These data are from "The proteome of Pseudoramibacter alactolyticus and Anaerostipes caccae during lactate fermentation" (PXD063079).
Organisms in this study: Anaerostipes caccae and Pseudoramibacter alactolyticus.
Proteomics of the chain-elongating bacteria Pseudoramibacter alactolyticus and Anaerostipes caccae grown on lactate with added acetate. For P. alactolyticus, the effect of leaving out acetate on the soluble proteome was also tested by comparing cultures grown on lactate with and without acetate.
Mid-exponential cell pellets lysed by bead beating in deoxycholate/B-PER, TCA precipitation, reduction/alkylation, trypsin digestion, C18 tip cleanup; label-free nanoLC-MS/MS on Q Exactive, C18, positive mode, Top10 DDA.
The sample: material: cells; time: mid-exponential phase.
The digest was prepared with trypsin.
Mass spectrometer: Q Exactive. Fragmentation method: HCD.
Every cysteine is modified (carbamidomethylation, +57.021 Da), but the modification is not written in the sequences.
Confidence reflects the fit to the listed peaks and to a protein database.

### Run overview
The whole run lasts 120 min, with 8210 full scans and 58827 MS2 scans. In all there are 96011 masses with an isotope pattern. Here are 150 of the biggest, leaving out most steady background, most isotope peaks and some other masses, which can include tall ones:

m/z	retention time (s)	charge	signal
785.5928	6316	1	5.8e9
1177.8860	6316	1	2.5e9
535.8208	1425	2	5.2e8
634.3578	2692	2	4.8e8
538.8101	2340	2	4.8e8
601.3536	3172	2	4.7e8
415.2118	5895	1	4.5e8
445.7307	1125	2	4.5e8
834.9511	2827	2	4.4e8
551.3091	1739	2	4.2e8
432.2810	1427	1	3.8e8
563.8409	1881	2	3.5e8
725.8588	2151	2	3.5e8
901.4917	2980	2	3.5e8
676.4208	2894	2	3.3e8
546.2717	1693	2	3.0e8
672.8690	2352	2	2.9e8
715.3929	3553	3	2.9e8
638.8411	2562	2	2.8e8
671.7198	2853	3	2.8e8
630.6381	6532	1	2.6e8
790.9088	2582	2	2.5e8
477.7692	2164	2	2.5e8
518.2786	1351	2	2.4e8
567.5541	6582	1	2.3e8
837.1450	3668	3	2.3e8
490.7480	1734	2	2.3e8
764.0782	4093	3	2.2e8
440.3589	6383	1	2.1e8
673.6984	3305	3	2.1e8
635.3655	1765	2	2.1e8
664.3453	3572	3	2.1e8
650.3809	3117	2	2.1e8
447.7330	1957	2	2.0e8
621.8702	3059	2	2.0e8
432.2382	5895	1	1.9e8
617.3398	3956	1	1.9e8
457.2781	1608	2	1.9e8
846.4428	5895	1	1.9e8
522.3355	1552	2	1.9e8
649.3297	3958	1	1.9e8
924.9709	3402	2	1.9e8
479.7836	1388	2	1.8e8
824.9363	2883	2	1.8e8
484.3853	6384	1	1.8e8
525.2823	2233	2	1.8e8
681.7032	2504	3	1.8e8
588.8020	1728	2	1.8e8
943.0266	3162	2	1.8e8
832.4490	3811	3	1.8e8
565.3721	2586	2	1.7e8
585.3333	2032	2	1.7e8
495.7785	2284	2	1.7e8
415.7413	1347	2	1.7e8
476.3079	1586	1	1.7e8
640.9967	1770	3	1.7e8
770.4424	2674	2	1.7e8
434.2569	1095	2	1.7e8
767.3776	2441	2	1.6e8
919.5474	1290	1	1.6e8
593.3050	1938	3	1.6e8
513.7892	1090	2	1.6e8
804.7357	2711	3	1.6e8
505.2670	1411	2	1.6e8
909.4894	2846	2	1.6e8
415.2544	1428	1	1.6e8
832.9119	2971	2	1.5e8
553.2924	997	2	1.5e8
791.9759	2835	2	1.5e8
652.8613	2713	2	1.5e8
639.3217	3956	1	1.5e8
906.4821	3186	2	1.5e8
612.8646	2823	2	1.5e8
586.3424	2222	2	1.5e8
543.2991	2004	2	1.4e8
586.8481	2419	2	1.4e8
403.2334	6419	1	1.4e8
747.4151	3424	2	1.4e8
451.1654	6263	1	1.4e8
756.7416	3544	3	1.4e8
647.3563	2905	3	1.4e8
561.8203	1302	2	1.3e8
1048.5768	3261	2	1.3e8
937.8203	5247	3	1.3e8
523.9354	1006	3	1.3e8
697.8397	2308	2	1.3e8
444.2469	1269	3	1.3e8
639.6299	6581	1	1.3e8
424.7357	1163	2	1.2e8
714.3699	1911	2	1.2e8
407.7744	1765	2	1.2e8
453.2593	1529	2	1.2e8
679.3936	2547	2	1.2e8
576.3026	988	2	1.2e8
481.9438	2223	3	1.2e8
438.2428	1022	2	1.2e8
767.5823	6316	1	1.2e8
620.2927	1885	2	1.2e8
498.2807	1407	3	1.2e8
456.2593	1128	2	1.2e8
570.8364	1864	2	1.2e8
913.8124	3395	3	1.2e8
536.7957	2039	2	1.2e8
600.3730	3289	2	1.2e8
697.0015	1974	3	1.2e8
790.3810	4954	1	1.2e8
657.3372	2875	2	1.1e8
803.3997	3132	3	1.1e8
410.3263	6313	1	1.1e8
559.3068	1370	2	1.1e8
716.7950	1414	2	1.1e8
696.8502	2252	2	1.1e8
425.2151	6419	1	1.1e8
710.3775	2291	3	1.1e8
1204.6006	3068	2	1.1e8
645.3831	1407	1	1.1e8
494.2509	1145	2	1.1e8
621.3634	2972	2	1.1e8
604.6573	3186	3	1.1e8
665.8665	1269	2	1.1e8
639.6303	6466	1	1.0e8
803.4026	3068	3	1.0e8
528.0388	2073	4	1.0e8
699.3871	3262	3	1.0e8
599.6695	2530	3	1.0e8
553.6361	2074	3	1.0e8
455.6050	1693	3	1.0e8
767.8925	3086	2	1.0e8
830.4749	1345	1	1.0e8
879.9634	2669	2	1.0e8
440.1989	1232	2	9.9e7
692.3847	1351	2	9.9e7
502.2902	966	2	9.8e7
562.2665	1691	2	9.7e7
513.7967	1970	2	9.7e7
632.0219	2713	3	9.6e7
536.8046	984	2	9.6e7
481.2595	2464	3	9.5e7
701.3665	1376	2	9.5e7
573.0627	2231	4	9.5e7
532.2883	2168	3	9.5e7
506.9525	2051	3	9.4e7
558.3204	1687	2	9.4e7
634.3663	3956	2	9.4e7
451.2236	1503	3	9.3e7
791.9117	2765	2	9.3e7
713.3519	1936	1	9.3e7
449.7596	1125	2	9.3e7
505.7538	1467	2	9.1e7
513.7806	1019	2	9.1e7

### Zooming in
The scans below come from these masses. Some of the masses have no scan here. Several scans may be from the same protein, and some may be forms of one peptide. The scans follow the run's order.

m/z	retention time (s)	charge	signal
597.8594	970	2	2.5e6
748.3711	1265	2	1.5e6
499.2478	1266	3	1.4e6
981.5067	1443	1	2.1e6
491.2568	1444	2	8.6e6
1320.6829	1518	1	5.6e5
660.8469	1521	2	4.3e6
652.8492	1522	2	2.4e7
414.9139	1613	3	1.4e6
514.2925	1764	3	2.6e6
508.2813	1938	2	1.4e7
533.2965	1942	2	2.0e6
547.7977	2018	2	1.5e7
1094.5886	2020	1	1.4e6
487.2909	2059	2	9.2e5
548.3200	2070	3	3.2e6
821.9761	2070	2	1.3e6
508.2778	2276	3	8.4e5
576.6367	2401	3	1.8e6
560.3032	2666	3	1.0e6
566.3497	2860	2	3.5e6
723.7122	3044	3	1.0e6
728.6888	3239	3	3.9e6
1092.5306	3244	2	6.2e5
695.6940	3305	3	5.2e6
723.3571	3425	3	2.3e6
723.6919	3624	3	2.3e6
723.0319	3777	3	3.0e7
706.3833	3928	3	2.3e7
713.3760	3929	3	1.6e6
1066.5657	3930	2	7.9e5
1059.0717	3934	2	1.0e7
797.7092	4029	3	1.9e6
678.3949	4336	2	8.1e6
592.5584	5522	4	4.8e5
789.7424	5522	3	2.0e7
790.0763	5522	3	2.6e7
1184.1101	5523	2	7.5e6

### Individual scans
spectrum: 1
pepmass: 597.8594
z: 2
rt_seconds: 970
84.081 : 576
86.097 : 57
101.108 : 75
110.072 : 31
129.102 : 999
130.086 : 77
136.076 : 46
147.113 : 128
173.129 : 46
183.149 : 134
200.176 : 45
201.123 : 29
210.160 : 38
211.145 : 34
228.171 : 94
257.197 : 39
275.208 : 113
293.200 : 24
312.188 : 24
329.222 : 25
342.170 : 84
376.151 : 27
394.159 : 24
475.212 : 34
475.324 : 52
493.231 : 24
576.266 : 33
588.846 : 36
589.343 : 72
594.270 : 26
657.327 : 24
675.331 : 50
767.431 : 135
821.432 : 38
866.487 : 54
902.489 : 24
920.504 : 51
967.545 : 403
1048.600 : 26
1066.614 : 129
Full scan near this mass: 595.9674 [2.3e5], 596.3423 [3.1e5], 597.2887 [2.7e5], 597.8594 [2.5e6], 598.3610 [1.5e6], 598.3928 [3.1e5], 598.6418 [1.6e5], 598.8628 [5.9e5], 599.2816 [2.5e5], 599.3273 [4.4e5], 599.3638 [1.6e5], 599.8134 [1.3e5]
Assignment: KVTVYETVKK
Confidence: 99%
From: Large ribosomal subunit protein bL17 (rplQ, B0MGW5, Anaerostipes caccae)
Fragment matches: 84.081 is K-NH3 immonium, 101.108 is a1, 129.102 is y1-H2O, 130.086 is y1-NH3, 136.076 is Y immonium, 147.113 is y1, 173.129 is int VT-CO, 200.176 is a2, 201.123 is int VT, 210.160 is b2-H2O, 211.145 is b2-NH3, 228.171 is b2, 257.197 is y2-H2O, 275.208 is y2, 312.188 is b3-NH3, 329.222 is b3, 376.151 is int YET-H2O, 394.159 is int YET, 475.324 is y4, 493.231 is int TVYE, 588.846 is p-H2O²⁺, 589.343 is p-NH3²⁺, 767.431 is y6, 821.432 is b7, 866.487 is y7, 902.489 is b8-H2O, 920.504 is b8, 967.545 is y8, 1048.600 is b9, 1066.614 is y9

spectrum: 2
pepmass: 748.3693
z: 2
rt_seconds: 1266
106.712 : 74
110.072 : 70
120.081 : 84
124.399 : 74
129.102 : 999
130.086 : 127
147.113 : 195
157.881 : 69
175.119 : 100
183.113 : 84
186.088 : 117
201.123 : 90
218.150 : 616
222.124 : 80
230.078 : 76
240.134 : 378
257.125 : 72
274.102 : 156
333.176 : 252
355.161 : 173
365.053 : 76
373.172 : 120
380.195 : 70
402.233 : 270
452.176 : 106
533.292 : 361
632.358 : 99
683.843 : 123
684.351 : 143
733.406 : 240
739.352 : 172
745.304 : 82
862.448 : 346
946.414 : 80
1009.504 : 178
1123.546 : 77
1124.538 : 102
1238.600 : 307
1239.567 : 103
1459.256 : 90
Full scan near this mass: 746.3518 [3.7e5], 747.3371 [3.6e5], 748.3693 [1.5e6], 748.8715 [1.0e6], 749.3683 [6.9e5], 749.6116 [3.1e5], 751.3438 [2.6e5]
Assignment: EKDNFETVTVDAK
Confidence: 99%
From: Large ribosomal subunit protein bL17 (rplQ, B0MGW5, Anaerostipes caccae)
Fragment matches: 120.081 is F immonium, 129.102 is y1-H2O, 130.086 is y1-NH3, 147.113 is y1, 201.123 is y2-NH3, 218.150 is y2, 230.078 is int DN, 240.134 is b2-H2O, 333.176 is y3, 355.161 is b3-H2O, 373.172 is b3, 533.292 is y5, 632.358 is y6, 683.843 is y12²⁺, 684.351 is y12²⁺ M+1, 733.406 is y7, 739.352 is p-H2O²⁺, 745.304 is b6-H2O, 862.448 is y8, 946.414 is b8-NH3, 1009.504 is y9, 1123.546 is y10, 1238.600 is y11

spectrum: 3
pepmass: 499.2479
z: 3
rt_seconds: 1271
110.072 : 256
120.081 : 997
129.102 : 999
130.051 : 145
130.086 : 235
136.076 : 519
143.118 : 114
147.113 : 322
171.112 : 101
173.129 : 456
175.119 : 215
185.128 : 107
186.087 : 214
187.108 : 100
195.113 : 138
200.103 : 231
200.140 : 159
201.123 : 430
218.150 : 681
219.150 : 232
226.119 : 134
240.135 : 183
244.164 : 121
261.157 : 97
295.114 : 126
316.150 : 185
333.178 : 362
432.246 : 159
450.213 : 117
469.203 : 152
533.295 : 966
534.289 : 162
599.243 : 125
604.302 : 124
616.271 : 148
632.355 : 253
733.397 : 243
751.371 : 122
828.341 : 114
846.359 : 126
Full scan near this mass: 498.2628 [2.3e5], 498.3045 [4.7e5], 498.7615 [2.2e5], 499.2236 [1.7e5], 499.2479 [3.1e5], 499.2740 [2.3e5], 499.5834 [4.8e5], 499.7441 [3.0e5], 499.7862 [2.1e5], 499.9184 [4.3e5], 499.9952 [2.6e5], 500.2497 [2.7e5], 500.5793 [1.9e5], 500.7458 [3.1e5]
Same neutral mass as scan 2, at another charge and at about the same time. The peaks in common include that scan's y1, y2, y3, y5 and y6.
Assignment: EKDNFETVTVDAK
Confidence: 99%
From: Large ribosomal subunit protein bL17 (rplQ, B0MGW5, Anaerostipes caccae)
Fragment matches: 120.081 is F immonium, 129.102 is y1-H2O, 130.086 is y1-NH3, 147.113 is y1, 200.140 is y2-H2O, 201.123 is y2-NH3, 218.150 is y2, 240.135 is b2-H2O, 316.150 is y3-NH3, 333.178 is y3, 432.246 is y4, 469.203 is b4-H2O, 533.295 is y5, 616.271 is b5-H2O, 632.355 is y6, 846.359 is b7-H2O

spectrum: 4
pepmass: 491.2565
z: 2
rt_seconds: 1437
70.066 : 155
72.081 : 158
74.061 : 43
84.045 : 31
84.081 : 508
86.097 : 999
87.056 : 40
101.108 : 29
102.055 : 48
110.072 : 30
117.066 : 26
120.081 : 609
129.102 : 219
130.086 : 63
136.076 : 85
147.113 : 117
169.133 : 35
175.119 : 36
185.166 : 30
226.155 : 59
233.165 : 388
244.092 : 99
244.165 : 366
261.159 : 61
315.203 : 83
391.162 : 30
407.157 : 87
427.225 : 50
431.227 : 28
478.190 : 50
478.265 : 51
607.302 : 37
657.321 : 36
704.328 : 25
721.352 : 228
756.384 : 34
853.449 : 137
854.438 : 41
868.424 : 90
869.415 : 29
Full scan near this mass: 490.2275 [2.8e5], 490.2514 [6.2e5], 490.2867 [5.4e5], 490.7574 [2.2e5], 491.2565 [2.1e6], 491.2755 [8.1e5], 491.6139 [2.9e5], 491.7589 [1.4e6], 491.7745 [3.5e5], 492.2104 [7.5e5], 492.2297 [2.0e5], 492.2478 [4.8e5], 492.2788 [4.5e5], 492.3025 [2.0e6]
Assignment: LFNEYAPK
Confidence: 99%
From: Large ribosomal subunit protein bL17 (rplQ, B0MGW5, Anaerostipes caccae)
Fragment matches: 70.066 is P immonium, 84.045 is E-H2O immonium, 84.081 is K-NH3 immonium, 86.097 is L/I immonium, 87.056 is N immonium, 101.108 is K immonium, 102.055 is E immonium, 120.081 is F immonium, 129.102 is y1-H2O, 130.086 is y1-NH3, 136.076 is Y immonium, 147.113 is y1, 226.155 is y2-H2O, 233.165 is a2, 244.092 is int NE, 244.165 is y2, 261.159 is b2, 315.203 is y3, 391.162 is int FNE, 407.157 is int NEY, 478.190 is int NEYA, 478.265 is y4, 607.302 is y5, 704.328 is y6-NH3, 721.352 is y6, 868.424 is y7

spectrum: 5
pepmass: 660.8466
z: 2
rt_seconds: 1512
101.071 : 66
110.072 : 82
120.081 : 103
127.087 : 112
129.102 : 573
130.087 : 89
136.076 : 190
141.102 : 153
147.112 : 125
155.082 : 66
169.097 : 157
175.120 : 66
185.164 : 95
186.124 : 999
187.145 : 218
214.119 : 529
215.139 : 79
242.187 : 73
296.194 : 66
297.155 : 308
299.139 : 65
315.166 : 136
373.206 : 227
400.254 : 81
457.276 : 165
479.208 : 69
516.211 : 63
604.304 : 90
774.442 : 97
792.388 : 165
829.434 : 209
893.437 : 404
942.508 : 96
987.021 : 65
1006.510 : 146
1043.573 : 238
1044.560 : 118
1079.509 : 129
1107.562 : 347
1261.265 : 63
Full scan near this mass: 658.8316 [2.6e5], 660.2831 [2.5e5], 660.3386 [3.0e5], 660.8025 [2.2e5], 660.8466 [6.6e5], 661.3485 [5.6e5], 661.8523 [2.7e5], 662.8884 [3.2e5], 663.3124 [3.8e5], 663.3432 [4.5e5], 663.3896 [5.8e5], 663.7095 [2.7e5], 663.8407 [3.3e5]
Assignment: NVTITSTM(ox)GPGVK
Confidence: 99%
From: Large ribosomal subunit protein uL1 (rplA, B0MHB1, Anaerostipes caccae)
Fragment matches: 127.087 is int GP-CO, 129.102 is y1-H2O, 130.087 is y1-NH3, 147.112 is y1, 155.082 is int GP, 186.124 is a2, 187.145 is int TI-CO, 214.119 is b2, 215.139 is int TI, 297.155 is b3-H2O, 315.166 is b3, 400.254 is y4, 457.276 is y5, 604.304 is y6, 792.388 is y8, 829.434 is y9-CH4SO, 893.437 is y9, 1006.510 is y10, 1043.573 is y11-CH4SO, 1107.562 is y11

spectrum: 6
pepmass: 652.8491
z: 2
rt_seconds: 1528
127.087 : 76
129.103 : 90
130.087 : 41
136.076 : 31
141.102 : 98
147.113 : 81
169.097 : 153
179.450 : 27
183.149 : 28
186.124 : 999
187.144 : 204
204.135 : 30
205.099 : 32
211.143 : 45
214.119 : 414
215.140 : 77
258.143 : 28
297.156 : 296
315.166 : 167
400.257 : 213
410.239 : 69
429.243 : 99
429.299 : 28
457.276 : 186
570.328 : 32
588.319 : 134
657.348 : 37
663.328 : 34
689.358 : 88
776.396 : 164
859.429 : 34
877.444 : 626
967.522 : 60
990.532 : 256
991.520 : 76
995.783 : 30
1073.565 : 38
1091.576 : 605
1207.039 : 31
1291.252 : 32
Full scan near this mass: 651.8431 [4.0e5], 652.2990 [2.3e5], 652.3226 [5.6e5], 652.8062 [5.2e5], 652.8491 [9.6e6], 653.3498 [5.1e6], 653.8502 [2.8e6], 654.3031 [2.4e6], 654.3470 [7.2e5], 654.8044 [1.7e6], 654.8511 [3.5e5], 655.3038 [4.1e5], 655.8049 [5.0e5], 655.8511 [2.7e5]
Against scan 5, this peptide measures about 15.99 Da lighter. Shared peaks include that scan's b2, b3, y1, y4 and y5. Moved by the same mass: that scan's y6 to 588.319, y8 to 776.396, y9 to 877.444, y10 to 990.532, y11 to 1091.576.
Assignment: NVTITSTMGPGVK
Confidence: 99%
From: Large ribosomal subunit protein uL1 (rplA, B0MHB1, Anaerostipes caccae)
Fragment matches: 129.103 is y1-H2O, 130.087 is y1-NH3, 147.113 is y1, 186.124 is a2, 187.144 is int TI-CO, 214.119 is b2, 215.140 is int TI, 297.156 is b3-H2O, 315.166 is b3, 400.257 is y4, 410.239 is b4-H2O, 457.276 is y5, 588.319 is y6, 689.358 is y7, 776.396 is y8, 859.429 is y9-H2O, 877.444 is y9, 990.532 is y10, 1073.565 is y11-H2O, 1091.576 is y11

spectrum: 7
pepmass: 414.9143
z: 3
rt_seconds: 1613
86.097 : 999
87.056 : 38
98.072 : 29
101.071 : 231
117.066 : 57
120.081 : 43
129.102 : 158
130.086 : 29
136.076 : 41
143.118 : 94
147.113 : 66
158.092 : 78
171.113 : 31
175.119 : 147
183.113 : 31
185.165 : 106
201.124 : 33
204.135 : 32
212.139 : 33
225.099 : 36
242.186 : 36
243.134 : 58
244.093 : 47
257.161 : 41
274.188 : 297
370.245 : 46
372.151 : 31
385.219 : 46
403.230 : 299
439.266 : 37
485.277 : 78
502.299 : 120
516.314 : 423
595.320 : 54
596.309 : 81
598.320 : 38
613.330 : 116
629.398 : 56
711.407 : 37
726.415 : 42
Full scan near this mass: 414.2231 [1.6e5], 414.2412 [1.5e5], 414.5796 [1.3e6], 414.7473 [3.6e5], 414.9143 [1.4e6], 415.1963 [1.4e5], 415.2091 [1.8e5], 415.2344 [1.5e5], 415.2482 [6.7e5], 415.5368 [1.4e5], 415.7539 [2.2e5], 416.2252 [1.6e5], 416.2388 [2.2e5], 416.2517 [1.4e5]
Assignment: KLQDQILEVR isolated at M+1
Confidence: 99%
From: Transcription termination/antitermination protein NusG (nusG, B0MHA9, Anaerostipes caccae)
Fragment matches: 86.097 is L/I immonium, 101.071 is Q immonium, 158.092 is y1-NH3, 175.119 is y1, 242.186 is b2, 243.134 is int LE, 244.093 is int QD, 257.161 is y2-NH3, 274.188 is y2, 370.245 is b3, 372.151 is int QDQ, 385.219 is y3-H2O, 403.230 is y3, 485.277 is b4, 516.314 is y4, 595.320 is b5-H2O, 596.309 is b5-NH3, 613.330 is b5, 629.398 is y5, 726.415 is b6

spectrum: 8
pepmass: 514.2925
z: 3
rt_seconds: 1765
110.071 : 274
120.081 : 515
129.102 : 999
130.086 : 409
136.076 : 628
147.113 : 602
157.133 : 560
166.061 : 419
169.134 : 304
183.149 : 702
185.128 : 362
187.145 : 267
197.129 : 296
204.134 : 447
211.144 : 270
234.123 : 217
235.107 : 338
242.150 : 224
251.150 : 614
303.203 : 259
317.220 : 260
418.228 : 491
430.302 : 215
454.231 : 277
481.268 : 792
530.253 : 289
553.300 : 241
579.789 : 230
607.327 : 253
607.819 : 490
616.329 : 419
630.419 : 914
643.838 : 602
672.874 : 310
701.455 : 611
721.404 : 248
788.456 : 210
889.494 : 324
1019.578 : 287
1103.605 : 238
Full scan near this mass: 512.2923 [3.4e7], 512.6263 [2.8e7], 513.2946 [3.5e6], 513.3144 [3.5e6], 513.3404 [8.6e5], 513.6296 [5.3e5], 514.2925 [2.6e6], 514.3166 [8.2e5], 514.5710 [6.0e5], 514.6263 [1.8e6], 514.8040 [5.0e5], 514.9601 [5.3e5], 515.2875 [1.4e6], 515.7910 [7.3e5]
Assignment: VPLQDVTELKN(deam)GVK
Confidence: 98%
From: Transcription termination/antitermination protein NusG (nusG, B0MHA9, Anaerostipes caccae)
Fragment matches: 129.102 is y1-H2O, 130.086 is y1-NH3, 147.113 is y1, 169.134 is a2, 197.129 is b2, 303.203 is y3, 418.228 is y4, 454.231 is int PLQD, 481.268 is y13³⁺, 553.300 is b5, 607.327 is y11-H2O²⁺, 607.819 is y11-NH3²⁺, 616.329 is y11²⁺, 672.874 is y12²⁺, 721.404 is y13²⁺, 788.456 is y7, 889.494 is y8, 1103.605 is y10

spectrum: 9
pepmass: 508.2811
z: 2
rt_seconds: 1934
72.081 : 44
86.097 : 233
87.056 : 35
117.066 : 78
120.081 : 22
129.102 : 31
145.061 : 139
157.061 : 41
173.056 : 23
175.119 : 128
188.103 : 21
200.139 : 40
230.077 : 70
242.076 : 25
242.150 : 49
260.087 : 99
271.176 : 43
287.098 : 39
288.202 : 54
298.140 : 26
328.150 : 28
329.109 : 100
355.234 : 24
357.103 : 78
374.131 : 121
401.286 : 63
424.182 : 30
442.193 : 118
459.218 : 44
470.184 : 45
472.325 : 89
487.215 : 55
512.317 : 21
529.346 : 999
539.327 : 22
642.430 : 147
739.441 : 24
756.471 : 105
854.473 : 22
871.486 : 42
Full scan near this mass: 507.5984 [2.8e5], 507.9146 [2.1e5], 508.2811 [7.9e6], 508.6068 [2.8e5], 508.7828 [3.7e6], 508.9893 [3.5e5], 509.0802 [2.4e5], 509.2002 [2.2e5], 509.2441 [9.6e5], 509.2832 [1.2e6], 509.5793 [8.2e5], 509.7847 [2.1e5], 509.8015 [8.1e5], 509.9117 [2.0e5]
Assignment: SGDILNGAIR
Confidence: 45%
Other candidates: SGDINLGAIR (prob. 45%)
From: Transcription termination factor Rho (rho, B0M9F2, Anaerostipes caccae), if the peptide is right
Fragment matches, taking the likeliest candidate: 86.097 is L/I immonium, 87.056 is N immonium, 117.066 is a2, 145.061 is b2, 175.119 is y1, 242.076 is b3-H2O, 242.150 is int GAI, 260.087 is b3, 271.176 is y2-NH3, 288.202 is y2, 739.441 is y7-NH3, 756.471 is y7, 854.473 is y8-NH3

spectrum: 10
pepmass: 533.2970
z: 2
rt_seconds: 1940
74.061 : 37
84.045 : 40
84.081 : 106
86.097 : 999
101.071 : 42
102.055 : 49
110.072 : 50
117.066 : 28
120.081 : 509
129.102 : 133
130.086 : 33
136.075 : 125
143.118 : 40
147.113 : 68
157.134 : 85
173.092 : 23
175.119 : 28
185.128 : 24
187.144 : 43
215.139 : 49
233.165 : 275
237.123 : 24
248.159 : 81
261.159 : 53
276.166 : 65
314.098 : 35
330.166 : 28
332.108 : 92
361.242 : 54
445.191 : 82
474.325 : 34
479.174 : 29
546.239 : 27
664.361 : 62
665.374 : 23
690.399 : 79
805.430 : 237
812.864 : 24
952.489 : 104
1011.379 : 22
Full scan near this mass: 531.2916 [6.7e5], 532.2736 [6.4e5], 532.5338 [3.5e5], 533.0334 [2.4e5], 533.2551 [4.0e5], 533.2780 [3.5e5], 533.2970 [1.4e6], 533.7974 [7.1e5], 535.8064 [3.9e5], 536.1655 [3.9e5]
Assignment: LFDSEIITK
Confidence: 99%
From: Cytidylate kinase-like family protein (ANACAC_00990, B0MBG9, Anaerostipes caccae)
Fragment matches: 74.061 is T immonium, 84.045 is E-H2O immonium, 84.081 is K-NH3 immonium, 86.097 is L/I immonium, 102.055 is E immonium, 120.081 is F immonium, 129.102 is y1-H2O, 130.086 is y1-NH3, 147.113 is y1, 187.144 is int IT-CO, 215.139 is int IT, 233.165 is a2, 248.159 is y2, 261.159 is b2, 314.098 is int DSE-H2O, 330.166 is int SEI, 332.108 is int DSE, 361.242 is y3, 445.191 is int DSEI, 474.325 is y4, 479.174 is int FDSE, 690.399 is y6, 805.430 is y7, 952.489 is y8

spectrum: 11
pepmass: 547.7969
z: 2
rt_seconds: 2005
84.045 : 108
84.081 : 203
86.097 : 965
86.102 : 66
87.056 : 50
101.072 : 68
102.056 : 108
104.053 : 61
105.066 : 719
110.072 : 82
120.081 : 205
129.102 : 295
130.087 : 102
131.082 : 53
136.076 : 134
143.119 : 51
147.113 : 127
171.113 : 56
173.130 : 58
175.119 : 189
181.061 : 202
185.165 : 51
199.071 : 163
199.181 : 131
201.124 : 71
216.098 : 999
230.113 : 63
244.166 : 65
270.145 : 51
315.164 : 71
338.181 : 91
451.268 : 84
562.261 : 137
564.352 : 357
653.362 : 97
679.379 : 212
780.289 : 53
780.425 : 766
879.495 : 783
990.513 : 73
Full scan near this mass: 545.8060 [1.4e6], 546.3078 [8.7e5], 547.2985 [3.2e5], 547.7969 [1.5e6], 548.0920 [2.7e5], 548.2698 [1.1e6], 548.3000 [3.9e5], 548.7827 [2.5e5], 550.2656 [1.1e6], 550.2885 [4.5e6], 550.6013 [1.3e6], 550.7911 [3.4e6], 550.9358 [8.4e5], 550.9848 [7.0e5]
Assignment: SQVTDLLYR
Confidence: 99%
From: Large ribosomal subunit protein bL17 (rplQ, B0MGW5, Anaerostipes caccae)
Fragment matches: 84.045 is Q-NH3 immonium, 86.097 is L/I immonium, 101.072 is Q immonium, 136.076 is Y immonium, 173.130 is int VT-CO, 175.119 is y1, 199.071 is b2-NH3, 201.124 is int VT, 216.098 is b2, 315.164 is b3, 338.181 is y2, 451.268 is y3, 564.352 is y4, 679.379 is y5, 780.425 is y6, 879.495 is y7

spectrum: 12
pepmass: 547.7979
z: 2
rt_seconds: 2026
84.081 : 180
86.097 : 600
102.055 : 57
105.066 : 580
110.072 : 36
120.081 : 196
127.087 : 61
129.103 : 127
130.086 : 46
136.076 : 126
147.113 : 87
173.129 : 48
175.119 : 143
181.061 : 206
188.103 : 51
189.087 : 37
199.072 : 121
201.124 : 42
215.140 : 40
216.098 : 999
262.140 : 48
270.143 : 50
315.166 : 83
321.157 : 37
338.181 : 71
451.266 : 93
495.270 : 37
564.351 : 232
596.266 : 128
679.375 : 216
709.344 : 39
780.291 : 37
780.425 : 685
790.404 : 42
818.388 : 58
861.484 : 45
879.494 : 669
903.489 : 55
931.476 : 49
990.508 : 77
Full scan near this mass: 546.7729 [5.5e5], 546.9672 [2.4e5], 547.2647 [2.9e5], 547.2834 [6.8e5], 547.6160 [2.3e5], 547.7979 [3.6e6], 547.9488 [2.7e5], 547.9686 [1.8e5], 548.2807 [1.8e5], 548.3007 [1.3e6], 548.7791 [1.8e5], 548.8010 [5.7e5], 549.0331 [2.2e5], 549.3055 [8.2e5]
The same precursor as scan 11 and at about the same time. Recurring here: that scan's b3, y1, y2, y3, y4, y5, y6 and y7.
Assignment: SQVTDLLYR
Confidence: 99%
From: Large ribosomal subunit protein bL17 (rplQ, B0MGW5, Anaerostipes caccae)
Fragment matches: 86.097 is L/I immonium, 136.076 is Y immonium, 173.129 is int VT-CO, 175.119 is y1, 188.103 is a2, 199.072 is b2-NH3, 201.124 is int VT, 216.098 is b2, 315.166 is b3, 321.157 is y2-NH3, 338.181 is y2, 451.266 is y3, 495.270 is y8-H2O²⁺, 564.351 is y4, 679.375 is y5, 780.425 is y6, 861.484 is y7-H2O, 879.494 is y7

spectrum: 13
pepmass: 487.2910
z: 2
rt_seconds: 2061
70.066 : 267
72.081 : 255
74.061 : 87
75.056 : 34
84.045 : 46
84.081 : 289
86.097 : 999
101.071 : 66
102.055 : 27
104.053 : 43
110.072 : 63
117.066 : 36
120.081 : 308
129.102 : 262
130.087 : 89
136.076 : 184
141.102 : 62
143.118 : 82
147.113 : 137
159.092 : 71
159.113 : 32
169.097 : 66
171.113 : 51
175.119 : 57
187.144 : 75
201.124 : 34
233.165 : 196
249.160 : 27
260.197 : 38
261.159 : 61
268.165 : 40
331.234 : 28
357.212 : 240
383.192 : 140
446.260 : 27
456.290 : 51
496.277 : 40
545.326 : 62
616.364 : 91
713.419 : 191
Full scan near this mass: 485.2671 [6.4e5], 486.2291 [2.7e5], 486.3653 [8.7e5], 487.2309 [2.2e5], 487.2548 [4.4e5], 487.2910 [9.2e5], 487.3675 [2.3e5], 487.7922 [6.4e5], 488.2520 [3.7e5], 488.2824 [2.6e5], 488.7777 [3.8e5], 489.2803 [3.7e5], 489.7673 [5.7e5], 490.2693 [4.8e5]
Assignment: IFPAVDIAK
Confidence: 99%
From: Transcription termination factor Rho (rho, B0M9F2, Anaerostipes caccae)
Fragment matches: 70.066 is P immonium, 72.081 is V immonium, 84.081 is K-NH3 immonium, 86.097 is L/I immonium, 120.081 is F immonium, 129.102 is y1-H2O, 130.087 is y1-NH3, 141.102 is int PA-CO, 143.118 is int AV-CO, 147.113 is y1, 169.097 is int PA, 171.113 is int AV, 201.124 is y2-NH3, 233.165 is a2, 261.159 is b2, 268.165 is int PAV, 331.234 is y3, 357.212 is y7²⁺, 383.192 is int PAVD, 446.260 is y4, 496.277 is int PAVDI, 545.326 is y5, 616.364 is y6, 713.419 is y7

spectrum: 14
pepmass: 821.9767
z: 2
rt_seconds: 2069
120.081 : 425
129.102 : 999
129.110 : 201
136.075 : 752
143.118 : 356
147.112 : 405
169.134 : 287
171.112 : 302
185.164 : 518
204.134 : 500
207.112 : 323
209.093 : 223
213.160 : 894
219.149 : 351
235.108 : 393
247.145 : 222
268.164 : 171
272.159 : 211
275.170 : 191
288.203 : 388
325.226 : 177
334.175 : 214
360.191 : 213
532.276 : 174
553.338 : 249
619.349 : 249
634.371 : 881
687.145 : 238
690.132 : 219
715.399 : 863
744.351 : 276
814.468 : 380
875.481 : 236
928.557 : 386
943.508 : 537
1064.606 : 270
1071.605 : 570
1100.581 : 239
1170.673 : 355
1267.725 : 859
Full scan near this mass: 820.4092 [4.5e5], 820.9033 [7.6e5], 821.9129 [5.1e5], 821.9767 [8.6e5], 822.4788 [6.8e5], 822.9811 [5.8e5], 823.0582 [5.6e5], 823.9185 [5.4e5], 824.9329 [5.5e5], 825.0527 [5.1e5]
Assignment: VLYPVKEVPTELAGK
Confidence: 99%
From: Large ribosomal subunit protein bL17 (rplQ, B0MGW5, Anaerostipes caccae)
Fragment matches: 129.102 is y1-H2O, 136.075 is Y immonium, 147.112 is y1, 185.164 is a2, 204.134 is y2, 213.160 is b2, 275.170 is y3, 325.226 is int PVK, 360.191 is int YPV, 553.338 is int PVKEV, 619.349 is b11-H2O²⁺, 634.371 is y12²⁺, 715.399 is y7, 814.468 is y8, 928.557 is b8, 943.508 is y9, 1071.605 is y10, 1170.673 is y11, 1267.725 is y12

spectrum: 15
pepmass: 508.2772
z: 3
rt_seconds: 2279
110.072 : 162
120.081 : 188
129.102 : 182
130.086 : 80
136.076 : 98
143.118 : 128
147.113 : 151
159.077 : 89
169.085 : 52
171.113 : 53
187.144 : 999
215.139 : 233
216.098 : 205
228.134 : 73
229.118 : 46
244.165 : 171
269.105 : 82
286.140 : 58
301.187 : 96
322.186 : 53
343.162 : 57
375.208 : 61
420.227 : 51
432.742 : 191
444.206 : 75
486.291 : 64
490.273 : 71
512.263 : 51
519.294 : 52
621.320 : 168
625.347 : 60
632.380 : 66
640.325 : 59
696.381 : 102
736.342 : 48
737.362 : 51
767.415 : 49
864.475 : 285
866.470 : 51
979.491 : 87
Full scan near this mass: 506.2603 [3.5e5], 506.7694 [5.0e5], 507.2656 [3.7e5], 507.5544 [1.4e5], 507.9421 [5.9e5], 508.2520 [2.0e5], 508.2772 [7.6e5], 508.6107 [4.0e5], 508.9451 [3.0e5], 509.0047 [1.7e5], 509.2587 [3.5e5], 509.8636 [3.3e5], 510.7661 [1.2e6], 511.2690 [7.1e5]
Assignment: TLTGGLDPAALHMPK isolated at M+1
Confidence: 99%
From: Transcription termination factor Rho (rho, B0M9F2, Anaerostipes caccae)
Fragment matches: 110.072 is H immonium, 129.102 is y1-H2O, 130.086 is y1-NH3, 143.118 is int GL-CO, 147.113 is y1, 159.077 is int TG, 171.113 is int GL, 187.144 is a2, 215.139 is b2, 216.098 is int TGG, 228.134 is int GGL, 229.118 is int LD, 244.165 is y2, 269.105 is int HM, 286.140 is int GLD, 322.186 is int ALH, 343.162 is int GGLD, 375.208 is y3, 432.742 is y8²⁺, 490.273 is int PAALH, 512.263 is y4, 621.320 is int PAALHM, 625.347 is y5, 640.325 is b7-H2O, 696.381 is y6, 767.415 is y7, 864.475 is y8, 979.491 is y9

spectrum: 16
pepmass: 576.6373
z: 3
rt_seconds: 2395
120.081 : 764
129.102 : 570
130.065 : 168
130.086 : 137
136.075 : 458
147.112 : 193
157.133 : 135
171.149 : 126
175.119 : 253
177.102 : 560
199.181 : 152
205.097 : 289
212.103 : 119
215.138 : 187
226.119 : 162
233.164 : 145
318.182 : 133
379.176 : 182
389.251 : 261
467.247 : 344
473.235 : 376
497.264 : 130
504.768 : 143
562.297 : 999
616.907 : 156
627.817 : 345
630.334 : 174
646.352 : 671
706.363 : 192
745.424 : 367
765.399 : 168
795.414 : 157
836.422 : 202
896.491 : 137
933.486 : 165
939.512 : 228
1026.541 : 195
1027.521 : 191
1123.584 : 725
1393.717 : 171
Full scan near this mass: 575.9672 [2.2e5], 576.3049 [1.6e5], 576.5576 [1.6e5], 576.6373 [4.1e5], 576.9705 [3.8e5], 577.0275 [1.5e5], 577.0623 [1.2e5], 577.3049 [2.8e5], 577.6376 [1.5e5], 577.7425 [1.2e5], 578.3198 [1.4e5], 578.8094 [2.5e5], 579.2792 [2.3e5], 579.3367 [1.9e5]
Assignment: GFLGVMPSGHVAADITR
Confidence: 99%
From: Cytidylate kinase-like family protein (ANACAC_00990, B0MBG9, Anaerostipes caccae)
Fragment matches: 120.081 is F immonium, 175.119 is y1, 177.102 is a2, 205.097 is b2, 215.138 is int IT, 318.182 is b3, 379.176 is int PSGH, 389.251 is y3, 504.768 is y10-H2O²⁺, 562.297 is y11²⁺, 627.817 is y12²⁺, 646.352 is y6, 745.424 is y7, 1026.541 is y10, 1123.584 is y11

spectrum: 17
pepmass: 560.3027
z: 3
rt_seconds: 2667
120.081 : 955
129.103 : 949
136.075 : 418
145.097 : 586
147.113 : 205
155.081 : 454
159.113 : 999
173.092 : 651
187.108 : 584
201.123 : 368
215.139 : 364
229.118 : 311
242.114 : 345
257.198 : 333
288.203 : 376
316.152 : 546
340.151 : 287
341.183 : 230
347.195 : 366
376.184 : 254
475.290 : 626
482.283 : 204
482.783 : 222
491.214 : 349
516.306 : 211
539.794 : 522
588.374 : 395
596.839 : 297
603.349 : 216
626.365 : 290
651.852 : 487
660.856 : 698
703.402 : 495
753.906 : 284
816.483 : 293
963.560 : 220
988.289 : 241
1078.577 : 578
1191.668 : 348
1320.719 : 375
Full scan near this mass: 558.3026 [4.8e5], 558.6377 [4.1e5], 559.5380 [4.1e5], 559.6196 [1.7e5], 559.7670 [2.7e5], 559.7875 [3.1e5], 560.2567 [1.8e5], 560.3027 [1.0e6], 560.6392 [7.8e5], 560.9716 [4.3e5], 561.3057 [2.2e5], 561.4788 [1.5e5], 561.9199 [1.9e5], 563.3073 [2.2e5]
Assignment: ATSVEIDFLDIKKAE
Confidence: 99%
From: Transcription termination/antitermination protein NusG (nusG, B0MHA9, Anaerostipes caccae)
Fragment matches: 120.081 is F immonium, 145.097 is a2, 155.081 is b2-H2O, 159.113 is int SV-CO, 173.092 is b2, 187.108 is int SV, 201.123 is int VE-CO, 229.118 is int VE, 242.114 is b3-H2O, 257.198 is int KK, 316.152 is int SVE, 341.183 is b4-H2O, 347.195 is y3, 475.290 is y4, 482.283 is y8²⁺, 482.783 is y8²⁺ M+1, 491.214 is int DFLD, 539.794 is y9²⁺, 588.374 is y5, 651.852 is y11-H2O²⁺, 660.856 is y11²⁺, 703.402 is y6, 753.906 is y13²⁺, 816.483 is y7, 963.560 is y8, 1078.577 is y9, 1191.668 is y10, 1320.719 is y11

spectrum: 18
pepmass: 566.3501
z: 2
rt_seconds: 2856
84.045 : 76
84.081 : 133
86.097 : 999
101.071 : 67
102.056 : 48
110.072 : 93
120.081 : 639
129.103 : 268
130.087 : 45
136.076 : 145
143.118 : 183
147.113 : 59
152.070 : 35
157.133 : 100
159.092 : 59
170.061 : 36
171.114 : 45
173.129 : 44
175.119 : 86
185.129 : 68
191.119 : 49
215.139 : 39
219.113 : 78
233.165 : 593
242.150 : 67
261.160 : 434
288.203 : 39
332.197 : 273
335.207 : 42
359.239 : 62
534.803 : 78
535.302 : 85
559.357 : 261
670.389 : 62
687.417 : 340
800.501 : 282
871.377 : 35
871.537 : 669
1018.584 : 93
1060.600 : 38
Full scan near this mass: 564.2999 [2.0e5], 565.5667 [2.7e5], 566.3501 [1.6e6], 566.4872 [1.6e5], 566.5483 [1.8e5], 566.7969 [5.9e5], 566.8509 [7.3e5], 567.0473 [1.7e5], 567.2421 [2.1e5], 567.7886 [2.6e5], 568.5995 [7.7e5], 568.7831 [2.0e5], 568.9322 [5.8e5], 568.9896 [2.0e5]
Assignment: LFALQSIAIR
Confidence: 99%
From: Cytidylate kinase-like family protein (ANACAC_00990, B0MBG9, Anaerostipes caccae)
Fragment matches: 84.045 is Q-NH3 immonium, 86.097 is L/I immonium, 101.071 is Q immonium, 120.081 is F immonium, 157.133 is int AL-CO, 175.119 is y1, 185.129 is int AL, 191.119 is int FA-CO, 219.113 is int FA, 233.165 is a2, 242.150 is int LQ, 261.160 is b2, 288.203 is y2, 332.197 is b3, 335.207 is y6-H2O²⁺, 359.239 is y3, 559.357 is y5, 670.389 is y6-NH3, 687.417 is y6, 800.501 is y7, 871.537 is y8

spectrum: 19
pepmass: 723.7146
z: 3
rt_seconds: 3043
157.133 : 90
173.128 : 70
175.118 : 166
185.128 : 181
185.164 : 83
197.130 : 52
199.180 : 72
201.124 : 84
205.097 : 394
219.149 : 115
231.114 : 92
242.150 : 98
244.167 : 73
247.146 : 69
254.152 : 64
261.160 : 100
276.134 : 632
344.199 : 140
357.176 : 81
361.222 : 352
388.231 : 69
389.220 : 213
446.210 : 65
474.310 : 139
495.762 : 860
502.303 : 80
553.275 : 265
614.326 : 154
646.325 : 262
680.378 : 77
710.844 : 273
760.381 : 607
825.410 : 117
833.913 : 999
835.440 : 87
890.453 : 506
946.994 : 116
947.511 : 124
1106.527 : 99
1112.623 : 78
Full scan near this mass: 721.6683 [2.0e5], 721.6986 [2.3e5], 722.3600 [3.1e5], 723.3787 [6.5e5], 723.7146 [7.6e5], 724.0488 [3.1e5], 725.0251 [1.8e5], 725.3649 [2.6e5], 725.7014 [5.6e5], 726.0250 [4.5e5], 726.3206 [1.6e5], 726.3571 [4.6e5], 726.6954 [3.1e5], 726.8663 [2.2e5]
Assignment: FGALLFVESVN(deam)GYRPEAAAR isolated at M+1
Confidence: 90%
From: Transcription termination factor Rho (rho, B0M9F2, Anaerostipes caccae)
Fragment matches: 157.133 is int AL-CO, 175.118 is y1, 185.128 is int AL, 205.097 is b2, 219.149 is int FV-CO, 242.150 is int GAL, 247.146 is int FV, 261.160 is int LF, 276.134 is b3, 361.222 is a4, 388.231 is y4, 389.220 is b4, 474.310 is a5, 495.762 is y9²⁺, 502.303 is b5, 553.275 is y10²⁺, 614.326 is y6, 646.325 is y12²⁺, 710.844 is y13²⁺, 760.381 is y14²⁺, 825.410 is y15-NH3²⁺, 833.913 is y15²⁺, 890.453 is y16²⁺, 946.994 is y17²⁺

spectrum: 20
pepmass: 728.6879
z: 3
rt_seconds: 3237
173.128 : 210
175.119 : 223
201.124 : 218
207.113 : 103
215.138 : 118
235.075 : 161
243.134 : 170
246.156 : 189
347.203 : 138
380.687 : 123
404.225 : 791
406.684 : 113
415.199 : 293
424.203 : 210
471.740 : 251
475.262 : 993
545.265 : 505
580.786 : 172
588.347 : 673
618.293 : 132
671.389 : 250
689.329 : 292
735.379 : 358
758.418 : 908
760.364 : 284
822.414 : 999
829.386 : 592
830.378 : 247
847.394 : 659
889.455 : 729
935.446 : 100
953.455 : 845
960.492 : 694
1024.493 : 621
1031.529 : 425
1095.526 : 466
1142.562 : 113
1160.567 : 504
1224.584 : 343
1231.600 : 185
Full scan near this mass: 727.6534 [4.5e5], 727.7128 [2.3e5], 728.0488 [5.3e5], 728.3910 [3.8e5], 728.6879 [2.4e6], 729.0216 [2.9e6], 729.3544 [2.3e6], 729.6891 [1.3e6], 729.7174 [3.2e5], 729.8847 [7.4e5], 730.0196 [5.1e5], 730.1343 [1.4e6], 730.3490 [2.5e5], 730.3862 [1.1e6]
Assignment: M(ox)KDLNAASIEAAMSM(ox)IAGTAR
Confidence: 99%
From: Large ribosomal subunit protein uL11 (rplK, B0MHB0, Anaerostipes caccae)
Fragment matches: 173.128 is int SI-CO, 175.119 is y1, 201.124 is int SI, 215.138 is int IE-CO, 235.075 is int SM(ox), 243.134 is int IE, 246.156 is y2, 347.203 is y3, 380.687 is b7²⁺, 404.225 is y4, 415.199 is b8-H2O²⁺, 424.203 is b8²⁺, 471.740 is b9-H2O²⁺, 475.262 is y5, 545.265 is b10²⁺, 580.786 is b11²⁺, 588.347 is y6, 618.293 is b5, 689.329 is b6, 735.379 is y7, 758.418 is y8-CH4SO, 760.364 is b7, 822.414 is y8, 829.386 is b8-H2O, 830.378 is b8-NH3, 847.394 is b8, 889.455 is y9-CH4SO, 935.446 is y9-H2O, 953.455 is y9, 960.492 is y10-CH4SO, 1024.493 is y10, 1031.529 is y11-CH4SO, 1095.526 is y11, 1142.562 is b11-H2O, 1160.567 is b11, 1231.600 is b12

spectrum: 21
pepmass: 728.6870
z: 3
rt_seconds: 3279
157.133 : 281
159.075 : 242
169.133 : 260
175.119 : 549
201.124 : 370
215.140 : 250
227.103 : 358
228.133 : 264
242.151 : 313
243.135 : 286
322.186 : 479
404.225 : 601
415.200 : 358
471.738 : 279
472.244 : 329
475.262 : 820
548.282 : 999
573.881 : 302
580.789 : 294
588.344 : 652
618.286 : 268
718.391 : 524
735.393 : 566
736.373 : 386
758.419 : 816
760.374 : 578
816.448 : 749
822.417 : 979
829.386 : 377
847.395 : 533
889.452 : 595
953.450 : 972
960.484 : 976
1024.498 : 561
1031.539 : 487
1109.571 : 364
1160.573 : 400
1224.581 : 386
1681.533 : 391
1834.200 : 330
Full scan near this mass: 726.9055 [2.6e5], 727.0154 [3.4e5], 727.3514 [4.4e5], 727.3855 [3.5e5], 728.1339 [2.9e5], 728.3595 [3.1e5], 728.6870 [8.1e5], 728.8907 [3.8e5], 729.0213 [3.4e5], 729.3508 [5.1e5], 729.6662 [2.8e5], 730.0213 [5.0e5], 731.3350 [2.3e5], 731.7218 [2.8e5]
Same precursor as scan 20. Recurring here: scan 20's y1, y4, y5, y6, y7, y8, y9 and y10.
Assignment: M(ox)KDLNAASIEAAMSM(ox)IAGTAR
Confidence: 99%
From: Large ribosomal subunit protein uL11 (rplK, B0MHB0, Anaerostipes caccae)
Fragment matches: 159.075 is int AS, 175.119 is y1, 201.124 is int SI, 215.140 is int IE-CO, 228.133 is int LN, 242.151 is int IAG, 243.135 is int IE, 404.225 is y4, 415.200 is b8-H2O²⁺, 471.738 is b9-H2O²⁺, 472.244 is b9-H2O²⁺ M+1, 475.262 is y5, 580.789 is b11²⁺, 588.344 is y6, 618.286 is b5, 735.393 is y7, 758.419 is y8-CH4SO, 760.374 is b7, 822.417 is y8, 829.386 is b8-H2O, 847.395 is b8, 889.452 is y9-CH4SO, 953.450 is y9, 960.484 is b9, 1024.498 is y10, 1031.539 is y11-CH4SO, 1160.573 is b11, 1224.581 is y12

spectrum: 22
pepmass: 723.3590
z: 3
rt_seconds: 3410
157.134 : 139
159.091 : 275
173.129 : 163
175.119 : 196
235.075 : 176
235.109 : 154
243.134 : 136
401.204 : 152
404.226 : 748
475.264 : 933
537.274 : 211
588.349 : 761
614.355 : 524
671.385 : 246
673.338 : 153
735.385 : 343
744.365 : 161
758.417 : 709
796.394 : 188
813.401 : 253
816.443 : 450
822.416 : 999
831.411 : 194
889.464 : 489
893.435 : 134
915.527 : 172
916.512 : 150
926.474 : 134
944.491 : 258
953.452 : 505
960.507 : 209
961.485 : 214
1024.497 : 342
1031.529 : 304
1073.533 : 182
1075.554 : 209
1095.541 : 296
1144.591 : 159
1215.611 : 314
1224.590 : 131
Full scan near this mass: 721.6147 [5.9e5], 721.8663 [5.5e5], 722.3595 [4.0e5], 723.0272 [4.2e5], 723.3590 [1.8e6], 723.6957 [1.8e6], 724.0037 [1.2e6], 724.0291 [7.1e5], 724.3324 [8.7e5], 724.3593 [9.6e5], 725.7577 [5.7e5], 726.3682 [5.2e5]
Compared with scan 21, this peptide measures about 15.98 Da lighter. The peaks in common include that scan's y4, y5, y6, y7, y8, y9, y10 and y12. Shifted by that mass: that scan's b8 to 831.411, b9 to 944.491.
Assignment: MKDLNAASIEAAMSM(ox)IAGTAR
Confidence: 99%
From: Large ribosomal subunit protein uL11 (rplK, B0MHB0, Anaerostipes caccae)
Fragment matches: 175.119 is y1, 235.075 is int SM(ox), 243.134 is int IE, 401.204 is int ASIE, 404.226 is y4, 475.264 is y5, 537.274 is b10²⁺, 588.349 is y6, 671.385 is y7-CH4SO, 673.338 is b6, 735.385 is y7, 744.365 is b7, 758.417 is y8-CH4SO, 813.401 is b8-H2O, 822.416 is y8, 831.411 is b8, 889.464 is y9-CH4SO, 926.474 is b9-H2O, 944.491 is b9, 953.452 is y9, 1024.497 is y10, 1031.529 is y11-CH4SO, 1073.533 is b10, 1095.541 is y11, 1215.611 is b12, 1224.590 is y12

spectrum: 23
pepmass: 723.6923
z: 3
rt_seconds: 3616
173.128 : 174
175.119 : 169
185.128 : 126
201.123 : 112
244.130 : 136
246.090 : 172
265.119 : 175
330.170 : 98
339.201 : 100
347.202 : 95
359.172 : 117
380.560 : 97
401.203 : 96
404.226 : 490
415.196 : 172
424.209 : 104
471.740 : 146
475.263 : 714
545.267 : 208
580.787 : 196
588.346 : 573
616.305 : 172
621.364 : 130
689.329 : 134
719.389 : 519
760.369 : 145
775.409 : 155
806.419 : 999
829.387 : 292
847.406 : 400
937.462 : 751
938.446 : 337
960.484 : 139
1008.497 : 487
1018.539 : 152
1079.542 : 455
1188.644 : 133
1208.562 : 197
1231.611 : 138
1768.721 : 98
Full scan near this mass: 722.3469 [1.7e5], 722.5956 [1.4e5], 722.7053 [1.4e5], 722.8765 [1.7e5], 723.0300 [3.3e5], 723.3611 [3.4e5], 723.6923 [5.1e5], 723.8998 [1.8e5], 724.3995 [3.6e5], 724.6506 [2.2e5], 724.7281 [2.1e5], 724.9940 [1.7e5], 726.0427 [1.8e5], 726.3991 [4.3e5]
Assignment: M(ox)KDLNAASIEAAMSMIAGTAR isolated at M+1
Confidence: 99%
From: Large ribosomal subunit protein uL11 (rplK, B0MHB0, Anaerostipes caccae)
Fragment matches: 173.128 is int SI-CO, 175.119 is y1, 185.128 is int IA, 201.123 is int SI, 244.130 is int KD, 347.202 is y3, 401.203 is int ASIE, 404.226 is y4, 415.196 is b8-H2O²⁺, 424.209 is b8²⁺, 471.740 is b9-H2O²⁺, 475.263 is y5, 545.267 is b10²⁺, 580.787 is b11²⁺, 588.346 is y6, 616.305 is b12²⁺, 689.329 is b6, 719.389 is y7, 760.369 is b7, 806.419 is y8, 829.387 is b8-H2O, 847.406 is b8, 937.462 is y9, 938.446 is y19-NH3²⁺, 960.484 is b9, 1008.497 is y10, 1079.542 is y11, 1231.611 is b12

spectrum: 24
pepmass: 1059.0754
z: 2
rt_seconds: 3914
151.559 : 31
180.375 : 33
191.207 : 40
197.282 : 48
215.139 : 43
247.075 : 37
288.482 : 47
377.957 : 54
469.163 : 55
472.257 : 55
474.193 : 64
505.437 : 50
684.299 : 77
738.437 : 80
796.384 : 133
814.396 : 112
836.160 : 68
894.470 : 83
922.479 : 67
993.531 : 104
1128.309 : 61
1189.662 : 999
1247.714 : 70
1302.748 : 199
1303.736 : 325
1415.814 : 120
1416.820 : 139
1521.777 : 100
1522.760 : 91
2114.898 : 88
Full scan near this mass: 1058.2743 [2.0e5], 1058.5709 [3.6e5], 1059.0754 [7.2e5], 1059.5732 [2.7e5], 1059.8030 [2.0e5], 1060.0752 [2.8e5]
Assignment: TADQGDLLIPVVITVYQDR isolated at M+1
Confidence: 90%
From: Large ribosomal subunit protein uL11 (rplK, B0MHB0, Anaerostipes caccae)
Fragment matches: 215.139 is int IT, 796.384 is b8-H2O, 814.396 is b8, 894.470 is y7, 993.531 is y8, 1189.662 is y10, 1302.748 is y11, 1415.814 is y12, 1416.820 is y12 M+1

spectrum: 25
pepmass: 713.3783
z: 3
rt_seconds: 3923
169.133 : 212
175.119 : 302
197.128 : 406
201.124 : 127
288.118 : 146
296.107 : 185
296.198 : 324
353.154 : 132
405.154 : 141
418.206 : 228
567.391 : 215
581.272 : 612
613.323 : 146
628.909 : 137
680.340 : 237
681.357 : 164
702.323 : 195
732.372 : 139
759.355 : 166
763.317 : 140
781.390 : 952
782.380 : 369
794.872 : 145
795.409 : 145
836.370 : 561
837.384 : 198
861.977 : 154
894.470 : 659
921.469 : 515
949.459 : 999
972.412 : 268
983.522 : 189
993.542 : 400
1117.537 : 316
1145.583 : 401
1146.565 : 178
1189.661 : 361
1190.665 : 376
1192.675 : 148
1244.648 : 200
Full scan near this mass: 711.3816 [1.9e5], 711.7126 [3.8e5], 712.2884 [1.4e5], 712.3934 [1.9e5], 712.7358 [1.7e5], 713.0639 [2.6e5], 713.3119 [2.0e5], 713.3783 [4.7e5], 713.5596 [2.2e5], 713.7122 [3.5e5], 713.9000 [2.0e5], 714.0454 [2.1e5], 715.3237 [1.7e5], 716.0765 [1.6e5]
Assignment: TADQGDLLIPVVITVYQDR + a sodium ion in place of a proton (+21.982 Da) (site open)
Confidence: 90%
From: Large ribosomal subunit protein uL11 (rplK, B0MHB0, Anaerostipes caccae)
Fragment matches: 169.133 is int PV-CO, 175.119 is y1, 197.128 is int PV, 201.124 is int TV, 288.118 is b3, 296.198 is int PVV, 418.206 is y3, 581.272 is y4, 680.340 is y5, 781.390 is y6, 836.370 is b8, 861.977 is y15²⁺, 894.470 is y7, 921.469 is a9, 949.459 is b9, 983.522 is y17²⁺, 993.542 is y8, 1145.583 is b11, 1189.661 is y10, 1190.665 is y10 M+1, 1244.648 is b12

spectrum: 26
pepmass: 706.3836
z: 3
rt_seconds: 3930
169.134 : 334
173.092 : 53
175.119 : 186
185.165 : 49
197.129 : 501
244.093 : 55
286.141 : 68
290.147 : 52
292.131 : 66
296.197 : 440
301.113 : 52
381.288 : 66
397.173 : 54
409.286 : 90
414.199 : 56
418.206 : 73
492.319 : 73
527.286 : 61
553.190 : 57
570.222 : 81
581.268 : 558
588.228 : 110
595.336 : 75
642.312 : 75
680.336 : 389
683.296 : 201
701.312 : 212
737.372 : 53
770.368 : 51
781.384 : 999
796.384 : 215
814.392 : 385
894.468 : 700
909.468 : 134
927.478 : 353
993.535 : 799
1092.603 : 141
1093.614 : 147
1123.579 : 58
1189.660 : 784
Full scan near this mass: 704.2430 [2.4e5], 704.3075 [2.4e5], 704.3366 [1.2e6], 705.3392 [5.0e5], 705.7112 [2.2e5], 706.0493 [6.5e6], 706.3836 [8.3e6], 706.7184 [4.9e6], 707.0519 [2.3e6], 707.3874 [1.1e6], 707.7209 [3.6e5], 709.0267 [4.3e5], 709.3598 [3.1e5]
Assignment: TADQGDLLIPVVITVYQDR isolated at M+1
Confidence: 99%
From: Large ribosomal subunit protein uL11 (rplK, B0MHB0, Anaerostipes caccae)
Fragment matches: 169.134 is int PV-CO, 173.092 is b2, 175.119 is y1, 197.129 is int PV, 244.093 is int DQ, 286.141 is int GDL, 290.147 is y2, 292.131 is int YQ, 296.197 is int PVV, 301.113 is int DQG, 414.199 is int QGDL, 418.206 is y3, 570.222 is b6-H2O, 581.268 is y4, 588.228 is b6, 595.336 is y10²⁺, 680.336 is y5, 683.296 is b7-H2O, 701.312 is b7, 781.384 is y6, 796.384 is b8-H2O, 814.392 is b8, 894.468 is y7, 909.468 is b9-H2O, 927.478 is b9, 993.535 is y8, 1092.603 is y9, 1093.614 is y9 M+1, 1189.660 is y10

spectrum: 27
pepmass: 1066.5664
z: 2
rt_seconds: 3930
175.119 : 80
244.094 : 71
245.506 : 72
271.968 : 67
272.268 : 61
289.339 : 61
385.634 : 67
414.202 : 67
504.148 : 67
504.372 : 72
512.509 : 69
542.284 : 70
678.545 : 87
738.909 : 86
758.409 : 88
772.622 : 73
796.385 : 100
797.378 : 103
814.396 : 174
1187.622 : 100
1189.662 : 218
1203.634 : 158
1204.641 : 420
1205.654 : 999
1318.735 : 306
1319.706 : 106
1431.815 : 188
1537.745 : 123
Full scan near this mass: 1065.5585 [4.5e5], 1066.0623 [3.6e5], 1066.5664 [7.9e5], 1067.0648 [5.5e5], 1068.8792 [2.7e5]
Assignment: unknown

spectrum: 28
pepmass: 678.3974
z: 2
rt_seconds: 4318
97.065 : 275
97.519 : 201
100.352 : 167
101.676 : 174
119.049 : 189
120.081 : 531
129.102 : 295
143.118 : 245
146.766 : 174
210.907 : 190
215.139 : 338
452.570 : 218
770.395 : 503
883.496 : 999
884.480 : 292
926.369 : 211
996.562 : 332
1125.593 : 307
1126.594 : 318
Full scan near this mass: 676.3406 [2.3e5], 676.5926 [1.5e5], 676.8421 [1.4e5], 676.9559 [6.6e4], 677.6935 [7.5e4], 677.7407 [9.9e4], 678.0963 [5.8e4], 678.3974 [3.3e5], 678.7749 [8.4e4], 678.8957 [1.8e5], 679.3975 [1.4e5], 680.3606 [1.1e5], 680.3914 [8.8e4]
Assignment: KGDGALEVLIELV
Confidence: 90%
From: Large ribosomal subunit protein bL17 (rplQ, B0MGW5, Anaerostipes caccae)
Fragment matches: 770.395 is b8, 883.496 is b9, 996.562 is b10, 1125.593 is b11, 1126.594 is b11 M+1

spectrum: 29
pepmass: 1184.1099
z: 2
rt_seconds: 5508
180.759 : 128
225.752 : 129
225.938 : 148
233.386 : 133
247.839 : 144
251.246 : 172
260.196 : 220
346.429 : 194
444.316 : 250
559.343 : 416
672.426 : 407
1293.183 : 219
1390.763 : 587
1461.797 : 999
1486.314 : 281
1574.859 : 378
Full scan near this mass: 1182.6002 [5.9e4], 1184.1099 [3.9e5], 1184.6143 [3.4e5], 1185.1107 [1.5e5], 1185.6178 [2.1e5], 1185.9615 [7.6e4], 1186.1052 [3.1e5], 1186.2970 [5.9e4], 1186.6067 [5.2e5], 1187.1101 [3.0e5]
Assignment: ASFTEEQLADNFQTLIDAIIK
Confidence: 90%
From: Large ribosomal subunit protein uL1 (rplA, B0MHB1, Anaerostipes caccae)
Fragment matches: 260.196 is y2, 444.316 is y4, 559.343 is y5, 672.426 is y6, 1390.763 is y12, 1461.797 is y13, 1574.859 is y14

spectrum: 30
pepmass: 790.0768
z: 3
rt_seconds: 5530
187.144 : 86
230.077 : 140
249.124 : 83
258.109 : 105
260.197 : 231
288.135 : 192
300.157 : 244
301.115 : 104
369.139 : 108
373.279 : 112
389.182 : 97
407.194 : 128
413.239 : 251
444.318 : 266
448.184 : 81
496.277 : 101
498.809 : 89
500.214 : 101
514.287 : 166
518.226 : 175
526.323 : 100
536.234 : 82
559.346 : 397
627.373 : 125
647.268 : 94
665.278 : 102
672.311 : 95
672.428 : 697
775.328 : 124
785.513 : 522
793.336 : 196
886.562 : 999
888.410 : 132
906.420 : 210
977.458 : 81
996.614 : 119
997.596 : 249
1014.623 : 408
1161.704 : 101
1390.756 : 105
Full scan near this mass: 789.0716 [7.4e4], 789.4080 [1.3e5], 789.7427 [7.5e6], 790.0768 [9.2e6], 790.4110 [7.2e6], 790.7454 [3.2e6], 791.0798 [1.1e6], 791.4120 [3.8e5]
Assignment: ASFTEEQLADNFQTLIDAIIK isolated at M+1
Confidence: 99%
From: Large ribosomal subunit protein uL1 (rplA, B0MHB1, Anaerostipes caccae)
Fragment matches: 187.144 is y3²⁺, 230.077 is int DN, 249.124 is int FT, 258.109 is int EQ, 260.197 is y2, 288.135 is b3-H2O, 300.157 is int LAD, 301.115 is int ADN, 373.279 is y3, 389.182 is b4-H2O, 407.194 is b4, 413.239 is int LIDA, 444.318 is y4, 448.184 is int ADNF, 498.809 is y9-H2O²⁺, 518.226 is b5-H2O, 536.234 is b5, 559.346 is y5, 647.268 is b6-H2O, 665.278 is b6, 672.428 is y6, 775.328 is b7-H2O, 785.513 is y7, 793.336 is b7, 886.562 is y8, 888.410 is b8-H2O, 906.420 is b8, 977.458 is b9, 996.614 is y9-H2O, 997.596 is y9-NH3, 1014.623 is y9, 1390.756 is y12

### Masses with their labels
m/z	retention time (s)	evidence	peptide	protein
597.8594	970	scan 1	KVTVYETVKK	rplQ
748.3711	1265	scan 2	EKDNFETVTVDAK	rplQ
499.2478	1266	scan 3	EKDNFETVTVDAK	rplQ
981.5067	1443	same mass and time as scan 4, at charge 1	LFNEYAPK	rplQ
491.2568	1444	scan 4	LFNEYAPK	rplQ
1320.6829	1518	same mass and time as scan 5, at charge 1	NVTITSTM(ox)GPGVK	rplA
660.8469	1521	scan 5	NVTITSTM(ox)GPGVK	rplA
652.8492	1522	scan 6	NVTITSTMGPGVK	rplA
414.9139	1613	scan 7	KLQDQILEVR isolated at M+1	nusG
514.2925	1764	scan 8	VPLQDVTELKN(deam)GVK	nusG
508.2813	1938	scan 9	SGDILNGAIR (only a guess)	rho, if the peptide is right
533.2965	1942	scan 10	LFDSEIITK	Cytidylate kinase-like family protein (B0MBG9)
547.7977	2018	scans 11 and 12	SQVTDLLYR	rplQ
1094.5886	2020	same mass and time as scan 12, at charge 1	SQVTDLLYR	rplQ
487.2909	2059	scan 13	IFPAVDIAK	rho
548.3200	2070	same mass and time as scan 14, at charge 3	VLYPVKEVPTELAGK	rplQ
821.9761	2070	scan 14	VLYPVKEVPTELAGK	rplQ
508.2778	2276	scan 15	TLTGGLDPAALHMPK isolated at M+1	rho
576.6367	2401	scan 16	GFLGVMPSGHVAADITR	Cytidylate kinase-like family protein (B0MBG9)
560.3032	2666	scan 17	ATSVEIDFLDIKKAE	nusG
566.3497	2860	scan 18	LFALQSIAIR	Cytidylate kinase-like family protein (B0MBG9)
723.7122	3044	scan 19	FGALLFVESVN(deam)GYRPEAAAR isolated at M+1	rho
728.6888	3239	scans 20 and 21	M(ox)KDLNAASIEAAMSM(ox)IAGTAR	rplK
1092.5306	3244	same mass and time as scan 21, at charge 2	M(ox)KDLNAASIEAAMSM(ox)IAGTAR	rplK
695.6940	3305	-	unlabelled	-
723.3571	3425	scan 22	MKDLNAASIEAAMSM(ox)IAGTAR	rplK
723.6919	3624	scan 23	M(ox)KDLNAASIEAAMSMIAGTAR isolated at M+1	rplK
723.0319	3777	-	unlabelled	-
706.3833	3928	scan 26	TADQGDLLIPVVITVYQDR isolated at M+1	rplK
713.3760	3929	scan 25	TADQGDLLIPVVITVYQDR and a sodium ion in place of a proton (+21.982 Da), position not fixed by the fragments	rplK
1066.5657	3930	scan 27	unlabelled	-
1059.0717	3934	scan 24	TADQGDLLIPVVITVYQDR isolated at M+1	rplK
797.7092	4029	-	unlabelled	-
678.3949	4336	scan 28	KGDGALEVLIELV	rplQ
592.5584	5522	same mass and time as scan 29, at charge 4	ASFTEEQLADNFQTLIDAIIK	rplA
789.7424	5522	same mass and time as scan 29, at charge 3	ASFTEEQLADNFQTLIDAIIK	rplA
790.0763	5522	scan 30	ASFTEEQLADNFQTLIDAIIK isolated at M+1	rplA
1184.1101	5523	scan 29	ASFTEEQLADNFQTLIDAIIK	rplA

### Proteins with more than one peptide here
- Scans 1, 2, 3, 4, 11, 12, 14 and 28: 6 peptides of Large ribosomal subunit protein bL17 (rplQ, B0MGW5, Anaerostipes caccae). These scans cover residues 20-28, 55-67, 86-95, 114-128, 141-148 and 166-178 of its 178 residues.
- Scans 5, 6, 29 and 30: 2 peptides of Large ribosomal subunit protein uL1 (rplA, B0MHB1, Anaerostipes caccae). These scans cover residues 186-206 and 219-231 of its 238 residues.
- Scans 7, 8 and 17: 3 peptides of Transcription termination/antitermination protein NusG (nusG, B0MHA9, Anaerostipes caccae). These scans cover residues 31-54 and 168-182 of its 182 residues.
- Scans 10, 16 and 18: 3 peptides of Cytidylate kinase-like family protein (ANACAC_00990, B0MBG9, Anaerostipes caccae). These scans cover residues 39-47, 70-86 and 95-104 of its 210 residues.
- Scans 13, 15 and 19: 3 peptides of Transcription termination factor Rho (rho, B0M9F2, Anaerostipes caccae). These scans cover residues 143-162, 317-331 and 387-395 of its 456 residues. Scan 9 may belong here too.
- Scans 20, 21, 22, 23, 24, 25 and 26: 2 peptides of Large ribosomal subunit protein uL11 (rplK, B0MHB0, Anaerostipes caccae). These scans cover residues 46-64 and 113-133 of its 141 residues.